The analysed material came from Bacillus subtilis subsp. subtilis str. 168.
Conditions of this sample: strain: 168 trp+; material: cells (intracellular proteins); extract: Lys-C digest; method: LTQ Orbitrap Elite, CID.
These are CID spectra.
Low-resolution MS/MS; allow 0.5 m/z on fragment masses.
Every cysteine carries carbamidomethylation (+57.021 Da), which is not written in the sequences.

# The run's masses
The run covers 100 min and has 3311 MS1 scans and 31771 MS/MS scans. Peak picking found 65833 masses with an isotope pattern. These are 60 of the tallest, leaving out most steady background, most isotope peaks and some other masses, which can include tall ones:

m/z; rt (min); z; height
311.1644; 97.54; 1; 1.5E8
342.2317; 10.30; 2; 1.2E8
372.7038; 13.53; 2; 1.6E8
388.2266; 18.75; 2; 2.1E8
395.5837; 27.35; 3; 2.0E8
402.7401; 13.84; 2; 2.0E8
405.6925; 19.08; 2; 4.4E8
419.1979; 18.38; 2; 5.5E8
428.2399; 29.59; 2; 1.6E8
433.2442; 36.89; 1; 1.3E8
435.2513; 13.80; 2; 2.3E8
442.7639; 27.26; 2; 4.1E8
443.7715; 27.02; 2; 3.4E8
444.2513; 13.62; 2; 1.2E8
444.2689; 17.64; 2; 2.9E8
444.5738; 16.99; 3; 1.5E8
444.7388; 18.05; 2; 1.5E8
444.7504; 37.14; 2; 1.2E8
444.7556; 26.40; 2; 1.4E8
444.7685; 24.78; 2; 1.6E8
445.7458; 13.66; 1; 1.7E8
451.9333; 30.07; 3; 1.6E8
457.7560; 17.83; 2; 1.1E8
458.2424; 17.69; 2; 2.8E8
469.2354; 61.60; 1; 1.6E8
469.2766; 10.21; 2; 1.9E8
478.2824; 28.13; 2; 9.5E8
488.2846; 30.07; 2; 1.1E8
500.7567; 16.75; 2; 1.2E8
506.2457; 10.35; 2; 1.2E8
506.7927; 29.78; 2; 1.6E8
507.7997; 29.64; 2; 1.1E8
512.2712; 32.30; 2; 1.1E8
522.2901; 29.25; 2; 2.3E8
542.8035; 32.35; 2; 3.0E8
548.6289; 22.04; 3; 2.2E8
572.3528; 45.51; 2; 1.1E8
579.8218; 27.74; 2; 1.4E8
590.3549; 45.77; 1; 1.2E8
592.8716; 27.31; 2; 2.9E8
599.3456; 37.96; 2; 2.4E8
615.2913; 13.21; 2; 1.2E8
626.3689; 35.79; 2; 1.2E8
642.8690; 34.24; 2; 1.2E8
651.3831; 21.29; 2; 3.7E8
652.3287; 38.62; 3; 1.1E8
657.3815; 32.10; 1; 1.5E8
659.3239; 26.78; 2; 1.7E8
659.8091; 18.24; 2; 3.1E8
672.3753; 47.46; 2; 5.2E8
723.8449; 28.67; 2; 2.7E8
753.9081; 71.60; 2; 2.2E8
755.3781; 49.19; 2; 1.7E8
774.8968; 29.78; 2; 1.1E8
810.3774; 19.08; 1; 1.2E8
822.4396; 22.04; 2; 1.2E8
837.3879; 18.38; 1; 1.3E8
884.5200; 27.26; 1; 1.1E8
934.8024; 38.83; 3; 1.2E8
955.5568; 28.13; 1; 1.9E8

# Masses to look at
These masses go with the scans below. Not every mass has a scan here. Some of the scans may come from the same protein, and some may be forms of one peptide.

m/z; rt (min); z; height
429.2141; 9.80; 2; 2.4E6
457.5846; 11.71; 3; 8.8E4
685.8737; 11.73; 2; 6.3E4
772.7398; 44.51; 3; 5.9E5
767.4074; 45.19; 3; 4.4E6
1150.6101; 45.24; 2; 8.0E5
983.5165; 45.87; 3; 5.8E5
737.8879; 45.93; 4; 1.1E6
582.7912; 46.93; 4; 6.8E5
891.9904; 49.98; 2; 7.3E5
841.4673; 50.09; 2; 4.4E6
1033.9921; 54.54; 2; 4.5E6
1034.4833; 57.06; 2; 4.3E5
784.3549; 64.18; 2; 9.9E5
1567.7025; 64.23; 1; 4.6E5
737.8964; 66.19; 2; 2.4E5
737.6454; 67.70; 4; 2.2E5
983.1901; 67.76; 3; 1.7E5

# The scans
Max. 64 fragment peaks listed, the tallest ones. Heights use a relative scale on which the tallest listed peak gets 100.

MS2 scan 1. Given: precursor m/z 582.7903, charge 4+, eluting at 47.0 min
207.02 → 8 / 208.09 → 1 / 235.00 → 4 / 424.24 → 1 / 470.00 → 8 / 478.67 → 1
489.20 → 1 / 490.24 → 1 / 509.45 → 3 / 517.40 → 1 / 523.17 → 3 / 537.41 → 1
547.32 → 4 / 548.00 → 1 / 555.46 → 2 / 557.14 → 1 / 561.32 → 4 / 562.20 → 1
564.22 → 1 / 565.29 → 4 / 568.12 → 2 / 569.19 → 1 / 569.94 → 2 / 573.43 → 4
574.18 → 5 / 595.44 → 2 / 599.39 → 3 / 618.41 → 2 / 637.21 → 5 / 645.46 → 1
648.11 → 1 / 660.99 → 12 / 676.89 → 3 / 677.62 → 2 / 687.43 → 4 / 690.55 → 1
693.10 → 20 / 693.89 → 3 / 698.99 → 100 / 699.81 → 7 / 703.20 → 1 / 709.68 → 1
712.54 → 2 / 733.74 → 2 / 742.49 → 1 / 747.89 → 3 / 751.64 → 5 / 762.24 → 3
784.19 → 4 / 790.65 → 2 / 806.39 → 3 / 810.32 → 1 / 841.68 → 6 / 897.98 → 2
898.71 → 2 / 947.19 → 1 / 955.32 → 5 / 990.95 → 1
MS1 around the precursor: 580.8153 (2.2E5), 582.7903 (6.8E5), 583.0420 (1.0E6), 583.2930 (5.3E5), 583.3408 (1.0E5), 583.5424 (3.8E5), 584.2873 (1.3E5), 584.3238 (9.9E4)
Best match: SFNANLDTLYRQVIMDHYK (confidence 99%)
From: Zinc-dependent sulfurtransferase SufU (sufU, O32163)
Peaks accounted for: a2 = 207.02; b2 = 235.00; y16^3 = 660.99; y10^2 = 676.89; y5 = 693.10; y17^3 = 698.99; b7 = 762.24; y6 = 806.39; y13^2 = 841.68

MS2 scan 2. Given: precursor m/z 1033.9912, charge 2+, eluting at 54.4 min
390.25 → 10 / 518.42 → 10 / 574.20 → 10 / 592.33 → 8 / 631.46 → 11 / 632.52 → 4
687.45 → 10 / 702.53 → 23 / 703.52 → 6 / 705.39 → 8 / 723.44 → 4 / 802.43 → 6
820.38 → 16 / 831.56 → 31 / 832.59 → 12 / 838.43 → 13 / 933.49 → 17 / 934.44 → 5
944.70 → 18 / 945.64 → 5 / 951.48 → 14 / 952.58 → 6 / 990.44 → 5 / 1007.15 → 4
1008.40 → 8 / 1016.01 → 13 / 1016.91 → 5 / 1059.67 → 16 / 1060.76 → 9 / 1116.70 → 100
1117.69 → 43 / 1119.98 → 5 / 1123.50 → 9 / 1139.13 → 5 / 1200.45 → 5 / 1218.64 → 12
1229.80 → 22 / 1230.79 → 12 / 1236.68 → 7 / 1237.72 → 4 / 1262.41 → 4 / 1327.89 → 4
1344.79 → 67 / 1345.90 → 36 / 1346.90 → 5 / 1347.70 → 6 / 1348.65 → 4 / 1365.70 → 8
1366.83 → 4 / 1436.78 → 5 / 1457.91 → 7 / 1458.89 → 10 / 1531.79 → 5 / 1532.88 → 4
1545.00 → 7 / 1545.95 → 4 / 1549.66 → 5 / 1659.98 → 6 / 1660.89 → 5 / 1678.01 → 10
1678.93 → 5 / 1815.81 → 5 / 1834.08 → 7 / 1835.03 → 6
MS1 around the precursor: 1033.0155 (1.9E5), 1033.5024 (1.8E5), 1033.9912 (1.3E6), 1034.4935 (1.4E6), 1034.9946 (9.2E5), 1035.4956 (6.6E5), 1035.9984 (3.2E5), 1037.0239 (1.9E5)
Best match: EYDDSIDLGDIEALQGVSK (confidence 99%)
From: Zinc-dependent sulfurtransferase SufU (sufU, O32163)
Peaks accounted for: b3-18 or y4 = 390.25; y5 = 518.42; b5-18 = 592.33; y6 = 631.46; y6 13C = 632.52; y7 = 702.53; y7 13C = 703.52; b6-18 = 705.39; b6 = 723.44; b7-18 = 820.38; y8 = 831.56; y8 13C = 832.59; b7 = 838.43; b8-18 = 933.49; y9 = 944.70; y9 13C = 945.64; b8 = 951.48; b8 13C = 952.58; b9-18 = 990.44; b9 = 1008.40; y10 = 1059.67; y10 13C = 1060.76; y11 = 1116.70; y11 13C = 1117.69; b10 = 1123.50; b11-18 = 1218.64; y12 = 1229.80; y12 13C = 1230.79; b11 = 1236.68; b11 13C = 1237.72; y13-17 = 1327.89; y13 = 1344.79; y13 13C = 1345.90; b12-18 = 1347.70; b12 = 1365.70; b12 13C = 1366.83; b13 = 1436.78; y14 = 1457.91; b14-18 = 1531.79; b14-18 13C = 1532.88; y15 = 1545.00; y15 13C = 1545.95; b14 = 1549.66; y16 = 1659.98; b15 = 1678.01; b15 13C = 1678.93; b17-18 = 1815.81; b17 = 1834.08; b17 13C = 1835.03

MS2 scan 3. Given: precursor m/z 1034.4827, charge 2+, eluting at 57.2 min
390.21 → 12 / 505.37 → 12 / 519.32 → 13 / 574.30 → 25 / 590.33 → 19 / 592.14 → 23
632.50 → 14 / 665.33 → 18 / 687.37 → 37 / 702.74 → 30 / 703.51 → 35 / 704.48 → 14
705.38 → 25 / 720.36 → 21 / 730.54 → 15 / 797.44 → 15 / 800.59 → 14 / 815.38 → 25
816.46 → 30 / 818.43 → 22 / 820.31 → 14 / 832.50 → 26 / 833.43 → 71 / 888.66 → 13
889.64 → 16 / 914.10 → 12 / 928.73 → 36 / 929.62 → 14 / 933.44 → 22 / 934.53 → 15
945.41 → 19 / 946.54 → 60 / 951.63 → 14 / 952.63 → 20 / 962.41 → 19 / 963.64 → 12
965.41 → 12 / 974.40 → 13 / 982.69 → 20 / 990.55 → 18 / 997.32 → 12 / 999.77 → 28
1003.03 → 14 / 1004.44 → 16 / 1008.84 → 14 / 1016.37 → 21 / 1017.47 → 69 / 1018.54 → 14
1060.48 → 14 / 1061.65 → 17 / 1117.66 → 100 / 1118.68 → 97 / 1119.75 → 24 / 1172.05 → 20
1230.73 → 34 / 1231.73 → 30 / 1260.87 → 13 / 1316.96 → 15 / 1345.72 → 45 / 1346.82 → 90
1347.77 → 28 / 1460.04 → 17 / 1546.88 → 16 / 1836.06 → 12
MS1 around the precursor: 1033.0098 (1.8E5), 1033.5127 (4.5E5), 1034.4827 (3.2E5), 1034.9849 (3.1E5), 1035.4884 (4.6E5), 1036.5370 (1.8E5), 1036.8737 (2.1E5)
Best match: EYDDSIDLGDIEALQ(deam)GVSK (confidence 98%)
From: Zinc-dependent sulfurtransferase SufU (sufU, O32163)
Peaks accounted for: b3-18 or y4 = 390.21; b4-18 = 505.37; y5 = 519.32; y6 = 632.50; y7 = 703.51; y7 13C = 704.48; b6-18 = 705.38; y8-17 = 815.38; b7-18 = 820.31; y8 = 832.50; y17^2 = 888.66; b8-18 = 933.44; b8-18 13C = 934.53; b9-18 = 990.55; y10 = 1060.48; y11 = 1117.66; y12 = 1230.73; y12 13C = 1231.73; y13 = 1345.72

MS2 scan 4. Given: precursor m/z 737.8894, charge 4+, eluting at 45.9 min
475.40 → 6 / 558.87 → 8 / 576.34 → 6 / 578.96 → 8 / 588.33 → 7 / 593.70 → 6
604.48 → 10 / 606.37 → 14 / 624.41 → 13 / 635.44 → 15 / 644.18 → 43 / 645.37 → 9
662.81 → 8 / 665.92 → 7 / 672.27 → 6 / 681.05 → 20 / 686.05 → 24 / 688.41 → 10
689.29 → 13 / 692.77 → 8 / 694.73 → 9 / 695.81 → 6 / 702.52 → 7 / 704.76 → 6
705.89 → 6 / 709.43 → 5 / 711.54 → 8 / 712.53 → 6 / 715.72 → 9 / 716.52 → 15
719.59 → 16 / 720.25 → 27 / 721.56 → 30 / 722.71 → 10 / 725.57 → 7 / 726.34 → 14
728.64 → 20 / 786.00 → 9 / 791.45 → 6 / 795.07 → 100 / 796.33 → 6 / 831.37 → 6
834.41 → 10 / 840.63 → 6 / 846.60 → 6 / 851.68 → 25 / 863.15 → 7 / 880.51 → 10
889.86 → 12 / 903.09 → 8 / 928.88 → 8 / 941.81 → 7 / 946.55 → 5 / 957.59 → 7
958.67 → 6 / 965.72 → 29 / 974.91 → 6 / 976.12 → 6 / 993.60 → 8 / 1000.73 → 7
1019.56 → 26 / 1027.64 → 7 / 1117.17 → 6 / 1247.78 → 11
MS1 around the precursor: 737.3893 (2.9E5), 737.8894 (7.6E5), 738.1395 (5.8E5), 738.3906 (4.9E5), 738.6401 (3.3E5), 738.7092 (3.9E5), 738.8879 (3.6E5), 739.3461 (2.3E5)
Best match: AFERVISTDPMIFATIRPNNIQASEK (confidence 99%)
From: Electron transfer flavoprotein subunit alpha (etfA, P94551)
Peaks accounted for: b10^2 = 558.87; b11^2 = 624.41; y11^2 = 635.44; y17^3 = 644.18; b12^2 = 681.05; y12^2 = 686.05; a6 = 688.41; b6 = 716.52; y13^2 = 721.56; y14^2 = 795.07; b15^2 = 840.63; y15^2 = 851.68; y17^2 = 965.72; y9 = 1000.73; b9 = 1019.56; y20^2 = 1117.17; b11 = 1247.78

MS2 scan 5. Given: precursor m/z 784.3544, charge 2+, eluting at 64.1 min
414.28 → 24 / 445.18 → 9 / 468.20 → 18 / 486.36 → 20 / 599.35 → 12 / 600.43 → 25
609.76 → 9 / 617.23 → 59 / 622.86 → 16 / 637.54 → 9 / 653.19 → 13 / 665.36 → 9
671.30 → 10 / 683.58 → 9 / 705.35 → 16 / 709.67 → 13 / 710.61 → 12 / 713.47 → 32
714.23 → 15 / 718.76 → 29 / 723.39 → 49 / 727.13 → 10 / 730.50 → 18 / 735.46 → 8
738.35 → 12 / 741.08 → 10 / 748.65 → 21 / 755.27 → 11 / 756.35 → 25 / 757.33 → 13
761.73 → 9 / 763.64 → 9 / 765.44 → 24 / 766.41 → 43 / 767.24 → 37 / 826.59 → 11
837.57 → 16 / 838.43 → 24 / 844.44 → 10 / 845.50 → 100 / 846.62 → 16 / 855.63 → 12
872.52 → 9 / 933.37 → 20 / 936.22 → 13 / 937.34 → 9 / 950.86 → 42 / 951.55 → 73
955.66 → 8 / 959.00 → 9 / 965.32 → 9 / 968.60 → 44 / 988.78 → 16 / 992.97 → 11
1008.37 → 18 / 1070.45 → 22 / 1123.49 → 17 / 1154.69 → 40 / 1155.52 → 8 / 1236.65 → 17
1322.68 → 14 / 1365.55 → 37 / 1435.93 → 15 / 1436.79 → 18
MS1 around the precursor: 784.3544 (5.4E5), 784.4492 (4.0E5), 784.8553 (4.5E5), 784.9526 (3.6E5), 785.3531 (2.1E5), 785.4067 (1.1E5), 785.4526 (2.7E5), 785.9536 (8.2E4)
Relative to scan 2, the neutral mass is about 499.27 Da lighter. The peaks in common include scan 2's b6, b7, b8, b9, b10, b11, b12 and b13. Shifted by that mass: scan 2's y9 to 445.18 (y4 here), y11 to 617.23 (y6 here), y12 to 730.50 (y7 here), y13 to 845.50 (y8 here).
Best match: EYDDSIDLGDIEAL (confidence 99%)
From: Zinc-dependent sulfurtransferase SufU (sufU, O32163)
Peaks accounted for: y4 = 445.18; y6-18 = 599.35; y6 = 617.23; b6-18 = 705.35; b6 = 723.39; y7 = 730.50; b7 = 838.43; y8 = 845.50; y8 13C = 846.62; b8-18 = 933.37; b8 = 951.55; b9 = 1008.37; b10 = 1123.49; b11 = 1236.65; b12 = 1365.55; b13 = 1436.79

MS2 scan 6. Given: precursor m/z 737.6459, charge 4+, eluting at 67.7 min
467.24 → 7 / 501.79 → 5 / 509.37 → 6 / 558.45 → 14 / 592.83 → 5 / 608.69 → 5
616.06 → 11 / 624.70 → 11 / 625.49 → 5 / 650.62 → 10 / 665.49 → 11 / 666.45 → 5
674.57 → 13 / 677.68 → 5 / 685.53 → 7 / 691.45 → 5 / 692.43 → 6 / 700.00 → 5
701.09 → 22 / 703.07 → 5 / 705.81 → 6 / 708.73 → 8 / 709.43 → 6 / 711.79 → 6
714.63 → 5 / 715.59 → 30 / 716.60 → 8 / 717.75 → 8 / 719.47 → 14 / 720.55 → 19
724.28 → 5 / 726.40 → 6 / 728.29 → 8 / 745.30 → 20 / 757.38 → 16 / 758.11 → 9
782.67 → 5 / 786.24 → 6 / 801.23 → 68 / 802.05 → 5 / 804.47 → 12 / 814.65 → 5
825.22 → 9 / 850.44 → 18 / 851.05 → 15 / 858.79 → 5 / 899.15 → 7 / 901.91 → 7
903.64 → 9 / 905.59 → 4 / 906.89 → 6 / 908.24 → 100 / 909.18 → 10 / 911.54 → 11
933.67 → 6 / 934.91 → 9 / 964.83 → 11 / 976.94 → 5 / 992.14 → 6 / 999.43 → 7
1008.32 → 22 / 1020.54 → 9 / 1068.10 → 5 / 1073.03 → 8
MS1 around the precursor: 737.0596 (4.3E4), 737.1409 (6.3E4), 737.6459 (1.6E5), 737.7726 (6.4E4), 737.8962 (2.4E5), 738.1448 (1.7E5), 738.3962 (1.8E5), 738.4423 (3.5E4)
Best match: DTSRSGSIESIDVSLTDLRTVIQEVVK (confidence 99%)
From: Electron transfer flavoprotein subunit alpha (etfA, P94551)
Peaks accounted for: y11^2 = 650.62; b13-18^2 = 665.49; b13^2 = 674.57; b7 = 691.45; y12^2 = 701.09; y6 = 715.59; y6 13C = 716.60; b21^3 = 745.30; y13^2 = 757.38; y14^2 = 801.23; b8 = 804.47; y7 = 814.65; b16^2 = 825.22; y15^2 = 850.44; y16^2 = 908.24; y25^3 = 911.54; y17^2 = 964.83; y18^2 or b19-18^2 = 1008.32; b10 = 1020.54

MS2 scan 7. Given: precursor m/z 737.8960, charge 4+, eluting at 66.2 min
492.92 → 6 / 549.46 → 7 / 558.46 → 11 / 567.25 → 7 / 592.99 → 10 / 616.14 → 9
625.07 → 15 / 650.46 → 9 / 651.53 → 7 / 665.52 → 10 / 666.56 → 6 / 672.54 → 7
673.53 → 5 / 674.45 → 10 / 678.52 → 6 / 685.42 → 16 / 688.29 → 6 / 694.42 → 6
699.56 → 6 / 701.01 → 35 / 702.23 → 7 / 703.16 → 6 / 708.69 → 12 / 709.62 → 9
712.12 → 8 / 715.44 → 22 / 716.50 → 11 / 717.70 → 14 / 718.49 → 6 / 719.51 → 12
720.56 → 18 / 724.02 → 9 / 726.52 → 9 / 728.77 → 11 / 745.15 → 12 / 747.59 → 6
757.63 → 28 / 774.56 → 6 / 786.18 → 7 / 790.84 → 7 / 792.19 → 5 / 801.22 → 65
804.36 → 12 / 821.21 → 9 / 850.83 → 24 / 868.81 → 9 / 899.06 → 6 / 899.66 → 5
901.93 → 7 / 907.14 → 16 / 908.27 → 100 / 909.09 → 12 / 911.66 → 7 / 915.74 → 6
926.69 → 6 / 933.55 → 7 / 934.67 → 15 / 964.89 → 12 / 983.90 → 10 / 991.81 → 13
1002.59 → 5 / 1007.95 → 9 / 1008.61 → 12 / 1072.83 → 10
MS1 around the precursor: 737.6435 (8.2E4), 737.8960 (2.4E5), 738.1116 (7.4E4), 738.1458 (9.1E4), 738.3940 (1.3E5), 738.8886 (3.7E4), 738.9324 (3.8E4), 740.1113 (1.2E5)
Best match: DTSRSGSIESIDVSLTDLRTVIQEVVK isolated at M+1 (confidence 99%)
From: Electron transfer flavoprotein subunit alpha (etfA, P94551)
Peaks accounted for: y10^2 = 592.99; b12^2 = 625.07; y11^2 = 650.46; b13-18^2 = 665.52; b13^2 = 674.45; y12^2 = 701.01; y6 = 715.44; y6 13C = 716.50; b14^2 = 717.70; y13^2 = 757.63; b15^2 = 774.56; y14^2 or y22^3 = 801.22; b8 = 804.36; y15^2 = 850.83; y16^2 = 908.27; y8 = 915.74; b9 = 933.55; y17^2 = 964.89; y18^2 or b19-18^2 = 1007.95; y19^2 = 1072.83

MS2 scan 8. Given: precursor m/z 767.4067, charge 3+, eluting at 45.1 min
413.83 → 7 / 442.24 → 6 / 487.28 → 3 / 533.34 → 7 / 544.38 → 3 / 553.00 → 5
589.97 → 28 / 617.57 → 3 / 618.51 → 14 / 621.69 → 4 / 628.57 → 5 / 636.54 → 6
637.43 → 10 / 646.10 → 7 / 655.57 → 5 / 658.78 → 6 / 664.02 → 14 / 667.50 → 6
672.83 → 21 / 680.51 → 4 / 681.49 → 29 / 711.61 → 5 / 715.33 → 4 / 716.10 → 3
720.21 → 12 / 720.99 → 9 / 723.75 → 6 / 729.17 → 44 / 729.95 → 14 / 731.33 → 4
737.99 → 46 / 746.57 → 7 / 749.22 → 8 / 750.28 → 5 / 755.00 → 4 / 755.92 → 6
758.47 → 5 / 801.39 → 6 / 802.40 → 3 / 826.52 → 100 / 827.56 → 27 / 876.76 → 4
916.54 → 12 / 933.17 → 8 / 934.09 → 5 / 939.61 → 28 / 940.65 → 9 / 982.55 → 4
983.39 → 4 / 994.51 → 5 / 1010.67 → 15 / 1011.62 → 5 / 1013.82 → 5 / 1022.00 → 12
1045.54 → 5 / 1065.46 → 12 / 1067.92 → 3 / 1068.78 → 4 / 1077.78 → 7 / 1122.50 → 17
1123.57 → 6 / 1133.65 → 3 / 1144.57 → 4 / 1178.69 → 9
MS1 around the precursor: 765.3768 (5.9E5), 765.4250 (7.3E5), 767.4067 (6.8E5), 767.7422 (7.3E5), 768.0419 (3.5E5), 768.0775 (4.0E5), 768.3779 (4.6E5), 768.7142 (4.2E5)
Best match: MERTTNFNAGPAALPLEVLQK (confidence 99%)
From: Phosphoserine aminotransferase (serC, P80862)
Peaks accounted for: y4 = 487.28; y11^2 = 589.97; y12^2 = 618.51; b13^2 = 681.49; b6-18 = 715.33; b14^2 = 737.99; y7 = 826.52; y7 13C = 827.56; y8 = 939.61; y8 13C = 940.65; b8 = 994.51; y9 = 1010.67; y9 13C = 1011.62; b9 = 1065.46; b10 = 1122.50; b10 13C = 1123.57; y11 = 1178.69

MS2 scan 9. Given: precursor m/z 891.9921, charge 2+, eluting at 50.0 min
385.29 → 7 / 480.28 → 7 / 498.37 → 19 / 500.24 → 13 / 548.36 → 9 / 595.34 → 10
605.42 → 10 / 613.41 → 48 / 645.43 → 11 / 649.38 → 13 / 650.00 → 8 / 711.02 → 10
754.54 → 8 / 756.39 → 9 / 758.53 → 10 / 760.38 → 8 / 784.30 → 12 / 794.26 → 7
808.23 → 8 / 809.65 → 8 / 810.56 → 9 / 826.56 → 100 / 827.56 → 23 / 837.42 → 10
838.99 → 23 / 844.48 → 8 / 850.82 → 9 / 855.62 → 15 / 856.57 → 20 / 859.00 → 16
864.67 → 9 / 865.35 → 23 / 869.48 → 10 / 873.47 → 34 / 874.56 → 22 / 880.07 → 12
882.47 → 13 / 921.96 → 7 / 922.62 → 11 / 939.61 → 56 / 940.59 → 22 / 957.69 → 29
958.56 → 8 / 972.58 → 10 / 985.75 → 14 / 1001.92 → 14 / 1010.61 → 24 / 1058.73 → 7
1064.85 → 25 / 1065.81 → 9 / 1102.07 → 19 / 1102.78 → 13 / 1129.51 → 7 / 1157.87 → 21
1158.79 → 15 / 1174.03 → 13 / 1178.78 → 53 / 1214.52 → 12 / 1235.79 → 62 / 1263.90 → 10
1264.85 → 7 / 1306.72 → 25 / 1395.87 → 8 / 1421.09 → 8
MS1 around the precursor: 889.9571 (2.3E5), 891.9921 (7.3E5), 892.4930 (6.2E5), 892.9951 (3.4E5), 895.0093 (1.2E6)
Compared with scan 8, this peptide measures about 517.23 Da lighter. Shared peaks include scan 8's y7, y8, y9 and y11. Moved by the same mass: scan 8's b9 to 548.36 (b5 here), b10 to 605.42 (b6 here).
Best match: TNFNAGPAALPLEVLQK (confidence 99%)
From: Phosphoserine aminotransferase (serC, P80862)
Peaks accounted for: b5 = 548.36; b6 = 605.42; y14^2 = 711.02; b8-17 = 756.39; y7-17 = 809.65; y7 = 826.56; y7 13C = 827.56; b9 = 844.48; y8-17 = 922.62; y8 = 939.61; y8 13C = 940.59; y9 = 1010.61; y11 = 1178.78; y12 = 1235.79; y13 = 1306.72; b14 = 1395.87

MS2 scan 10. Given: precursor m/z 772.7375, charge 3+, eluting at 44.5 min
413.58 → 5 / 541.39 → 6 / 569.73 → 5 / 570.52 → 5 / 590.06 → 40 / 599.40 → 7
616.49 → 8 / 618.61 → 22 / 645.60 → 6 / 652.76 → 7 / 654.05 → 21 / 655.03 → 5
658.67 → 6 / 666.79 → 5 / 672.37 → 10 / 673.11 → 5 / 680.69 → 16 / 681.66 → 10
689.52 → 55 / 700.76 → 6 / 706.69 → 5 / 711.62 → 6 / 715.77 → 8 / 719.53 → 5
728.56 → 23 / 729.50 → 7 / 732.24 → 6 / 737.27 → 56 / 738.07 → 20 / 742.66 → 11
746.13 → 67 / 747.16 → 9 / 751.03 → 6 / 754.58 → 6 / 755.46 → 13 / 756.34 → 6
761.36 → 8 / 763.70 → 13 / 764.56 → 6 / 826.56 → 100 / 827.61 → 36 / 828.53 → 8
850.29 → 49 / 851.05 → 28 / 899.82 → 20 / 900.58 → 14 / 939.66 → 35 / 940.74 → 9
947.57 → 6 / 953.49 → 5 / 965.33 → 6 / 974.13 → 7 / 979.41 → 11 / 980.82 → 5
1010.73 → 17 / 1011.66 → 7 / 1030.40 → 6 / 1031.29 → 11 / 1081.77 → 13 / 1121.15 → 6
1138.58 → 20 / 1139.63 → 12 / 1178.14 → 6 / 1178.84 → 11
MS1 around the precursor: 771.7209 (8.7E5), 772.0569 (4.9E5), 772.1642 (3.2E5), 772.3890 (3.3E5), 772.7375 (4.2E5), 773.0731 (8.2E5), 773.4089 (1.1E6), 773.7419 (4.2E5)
Compared with scan 8, the neutral mass is about 15.99 Da heavier. Recurring here: scan 8's y7, y8, y9, y11 and y11^2. Shifted by that mass, divided by the ion's charge: that scan's b10 to 1138.58, b13^2 to 689.52, b14^2 to 746.13.
Best match: M(ox)ERTTNFNAGPAALPLEVLQK (confidence 99%)
From: Phosphoserine aminotransferase (serC, P80862)
Peaks accounted for: y11^2 = 590.06; y5-17 = 599.40; y5 = 616.49; y12^2 or b11^2 = 618.61; b12^2 or y13^2 = 654.05; b13^2 = 689.52; b14^2 = 746.13; y7 = 826.56; y7 13C = 827.61; y8 = 939.66; y8 13C = 940.74; y9 = 1010.73; y10 = 1081.77; b10 = 1138.58; b10 13C = 1139.63; y11 = 1178.84

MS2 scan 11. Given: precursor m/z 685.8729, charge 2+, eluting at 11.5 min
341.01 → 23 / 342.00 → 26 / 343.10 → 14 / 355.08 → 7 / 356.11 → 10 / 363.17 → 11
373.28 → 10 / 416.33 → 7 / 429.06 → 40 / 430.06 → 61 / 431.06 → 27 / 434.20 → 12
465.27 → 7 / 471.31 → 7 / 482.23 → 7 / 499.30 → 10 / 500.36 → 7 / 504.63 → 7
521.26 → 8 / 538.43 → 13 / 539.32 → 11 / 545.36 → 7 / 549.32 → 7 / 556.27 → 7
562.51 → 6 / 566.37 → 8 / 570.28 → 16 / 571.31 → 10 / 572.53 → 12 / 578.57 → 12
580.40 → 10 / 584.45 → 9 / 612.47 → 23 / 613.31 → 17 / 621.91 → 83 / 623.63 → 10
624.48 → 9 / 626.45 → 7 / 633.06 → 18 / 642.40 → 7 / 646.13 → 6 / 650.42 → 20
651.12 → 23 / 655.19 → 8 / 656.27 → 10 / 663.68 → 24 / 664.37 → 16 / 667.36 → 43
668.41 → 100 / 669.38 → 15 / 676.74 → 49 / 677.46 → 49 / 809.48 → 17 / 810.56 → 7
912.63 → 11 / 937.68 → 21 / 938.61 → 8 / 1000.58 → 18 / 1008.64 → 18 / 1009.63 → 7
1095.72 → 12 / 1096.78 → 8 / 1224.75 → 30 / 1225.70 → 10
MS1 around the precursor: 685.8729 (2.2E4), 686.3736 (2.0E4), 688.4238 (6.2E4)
Best match: TIRPNNIQASEK (confidence 99%)
From: Electron transfer flavoprotein subunit alpha (etfA, P94551)
Peaks accounted for: y3 = 363.17; y4-18 = 416.33; y4 = 434.20; y5-17 = 545.36; y5 = 562.51; y11-18^2 = 626.45; precursor-18^2 = 676.74; b7 = 809.48; b7 13C = 810.56; b8 = 937.68; b8 13C = 938.61; y9 = 1000.58; b9 = 1008.64; b9 13C = 1009.63; b10 = 1095.72; b10 13C = 1096.78; b11 = 1224.75; b11 13C = 1225.70

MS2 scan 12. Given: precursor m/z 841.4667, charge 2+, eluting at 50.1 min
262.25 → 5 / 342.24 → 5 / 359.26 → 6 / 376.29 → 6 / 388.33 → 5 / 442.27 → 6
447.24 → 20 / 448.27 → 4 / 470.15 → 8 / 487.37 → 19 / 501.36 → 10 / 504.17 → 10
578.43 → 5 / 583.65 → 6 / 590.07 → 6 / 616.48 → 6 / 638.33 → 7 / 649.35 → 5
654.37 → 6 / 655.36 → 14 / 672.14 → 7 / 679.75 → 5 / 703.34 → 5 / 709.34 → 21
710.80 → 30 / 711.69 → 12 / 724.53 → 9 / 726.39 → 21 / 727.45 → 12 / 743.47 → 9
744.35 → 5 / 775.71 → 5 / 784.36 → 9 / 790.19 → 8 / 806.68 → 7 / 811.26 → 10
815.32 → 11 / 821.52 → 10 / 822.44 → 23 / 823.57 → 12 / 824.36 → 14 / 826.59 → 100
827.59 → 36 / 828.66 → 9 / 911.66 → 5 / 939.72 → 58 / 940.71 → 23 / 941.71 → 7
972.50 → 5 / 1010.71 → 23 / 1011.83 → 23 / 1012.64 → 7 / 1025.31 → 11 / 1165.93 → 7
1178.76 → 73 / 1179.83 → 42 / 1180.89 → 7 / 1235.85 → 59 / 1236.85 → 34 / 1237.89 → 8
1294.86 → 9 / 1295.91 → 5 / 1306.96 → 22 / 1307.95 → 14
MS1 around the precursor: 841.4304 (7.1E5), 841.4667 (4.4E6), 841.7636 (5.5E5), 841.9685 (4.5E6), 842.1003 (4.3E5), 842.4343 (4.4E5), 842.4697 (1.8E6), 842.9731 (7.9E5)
Relative to scan 9, this peptide measures about 101.05 Da lighter. The peaks in common include that scan's y7, y8, y9, y11, y12, y13 and y14^2. Shifted by that mass: that scan's b5 to 447.24 (b4 here), b6 to 504.17 (b5 here), b9 to 743.47 (b8 here), b14 to 1294.86 (b13 here).
Best match: NFNAGPAALPLEVLQK (confidence 99%)
From: Phosphoserine aminotransferase (serC, P80862)
Peaks accounted for: b2 = 262.25; b3-17 = 359.26; b3 = 376.29; y3 = 388.33; b4 = 447.24; b4 13C = 448.27; y4 = 487.37; b5 = 504.17; y11^2 = 590.07; y5 = 616.48; b7-18 = 654.37; b7-17 = 655.36; y14^2 = 710.80; b8-17 = 726.39; b8-17 13C = 727.45; b8 = 743.47; b8 13C = 744.35; y7 = 826.59; y7 13C = 827.59; y8 = 939.72; y8 13C = 940.71; y9 = 1010.71; y11 = 1178.76; y11 13C = 1179.83; y12 = 1235.85; y12 13C = 1236.85; b13 = 1294.86; b13 13C = 1295.91; y13 = 1306.96; y13 13C = 1307.95

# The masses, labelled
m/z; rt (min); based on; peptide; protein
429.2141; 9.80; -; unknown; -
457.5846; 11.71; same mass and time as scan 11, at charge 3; TIRPNNIQASEK; etfA
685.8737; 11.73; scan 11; TIRPNNIQASEK; etfA
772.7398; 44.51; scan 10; M(ox)ERTTNFNAGPAALPLEVLQK; serC
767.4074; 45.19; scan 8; MERTTNFNAGPAALPLEVLQK; serC
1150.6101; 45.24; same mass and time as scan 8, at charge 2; MERTTNFNAGPAALPLEVLQK; serC
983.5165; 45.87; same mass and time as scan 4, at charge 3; AFERVISTDPMIFATIRPNNIQASEK; etfA
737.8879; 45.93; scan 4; AFERVISTDPMIFATIRPNNIQASEK; etfA
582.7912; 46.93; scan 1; SFNANLDTLYRQVIMDHYK; sufU
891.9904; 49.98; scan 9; TNFNAGPAALPLEVLQK; serC
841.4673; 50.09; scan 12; NFNAGPAALPLEVLQK; serC
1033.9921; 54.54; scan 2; EYDDSIDLGDIEALQGVSK; sufU
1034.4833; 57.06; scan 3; EYDDSIDLGDIEALQ(deam)GVSK; sufU
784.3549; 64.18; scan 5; EYDDSIDLGDIEAL; sufU
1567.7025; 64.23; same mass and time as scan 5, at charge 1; EYDDSIDLGDIEAL; sufU
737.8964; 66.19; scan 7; DTSRSGSIESIDVSLTDLRTVIQEVVK isolated at M+1; etfA
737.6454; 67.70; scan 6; DTSRSGSIESIDVSLTDLRTVIQEVVK; etfA
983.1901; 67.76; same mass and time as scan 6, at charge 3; DTSRSGSIESIDVSLTDLRTVIQEVVK; etfA

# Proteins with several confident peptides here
- Scans 1, 2, 3 and 5: 3 peptides of Zinc-dependent sulfurtransferase SufU (sufU, O32163). These scans cover residues 2-20 and 103-121 of its 147 residues.
- Scans 4, 6, 7 and 11: 3 peptides of Electron transfer flavoprotein subunit alpha (etfA, P94551). These scans cover residues 140-192 of its 325 residues.
- Scans 8, 9, 10 and 12: 3 peptides of Phosphoserine aminotransferase (serC, P80862). These scans cover residues 1-21 of its 359 residues.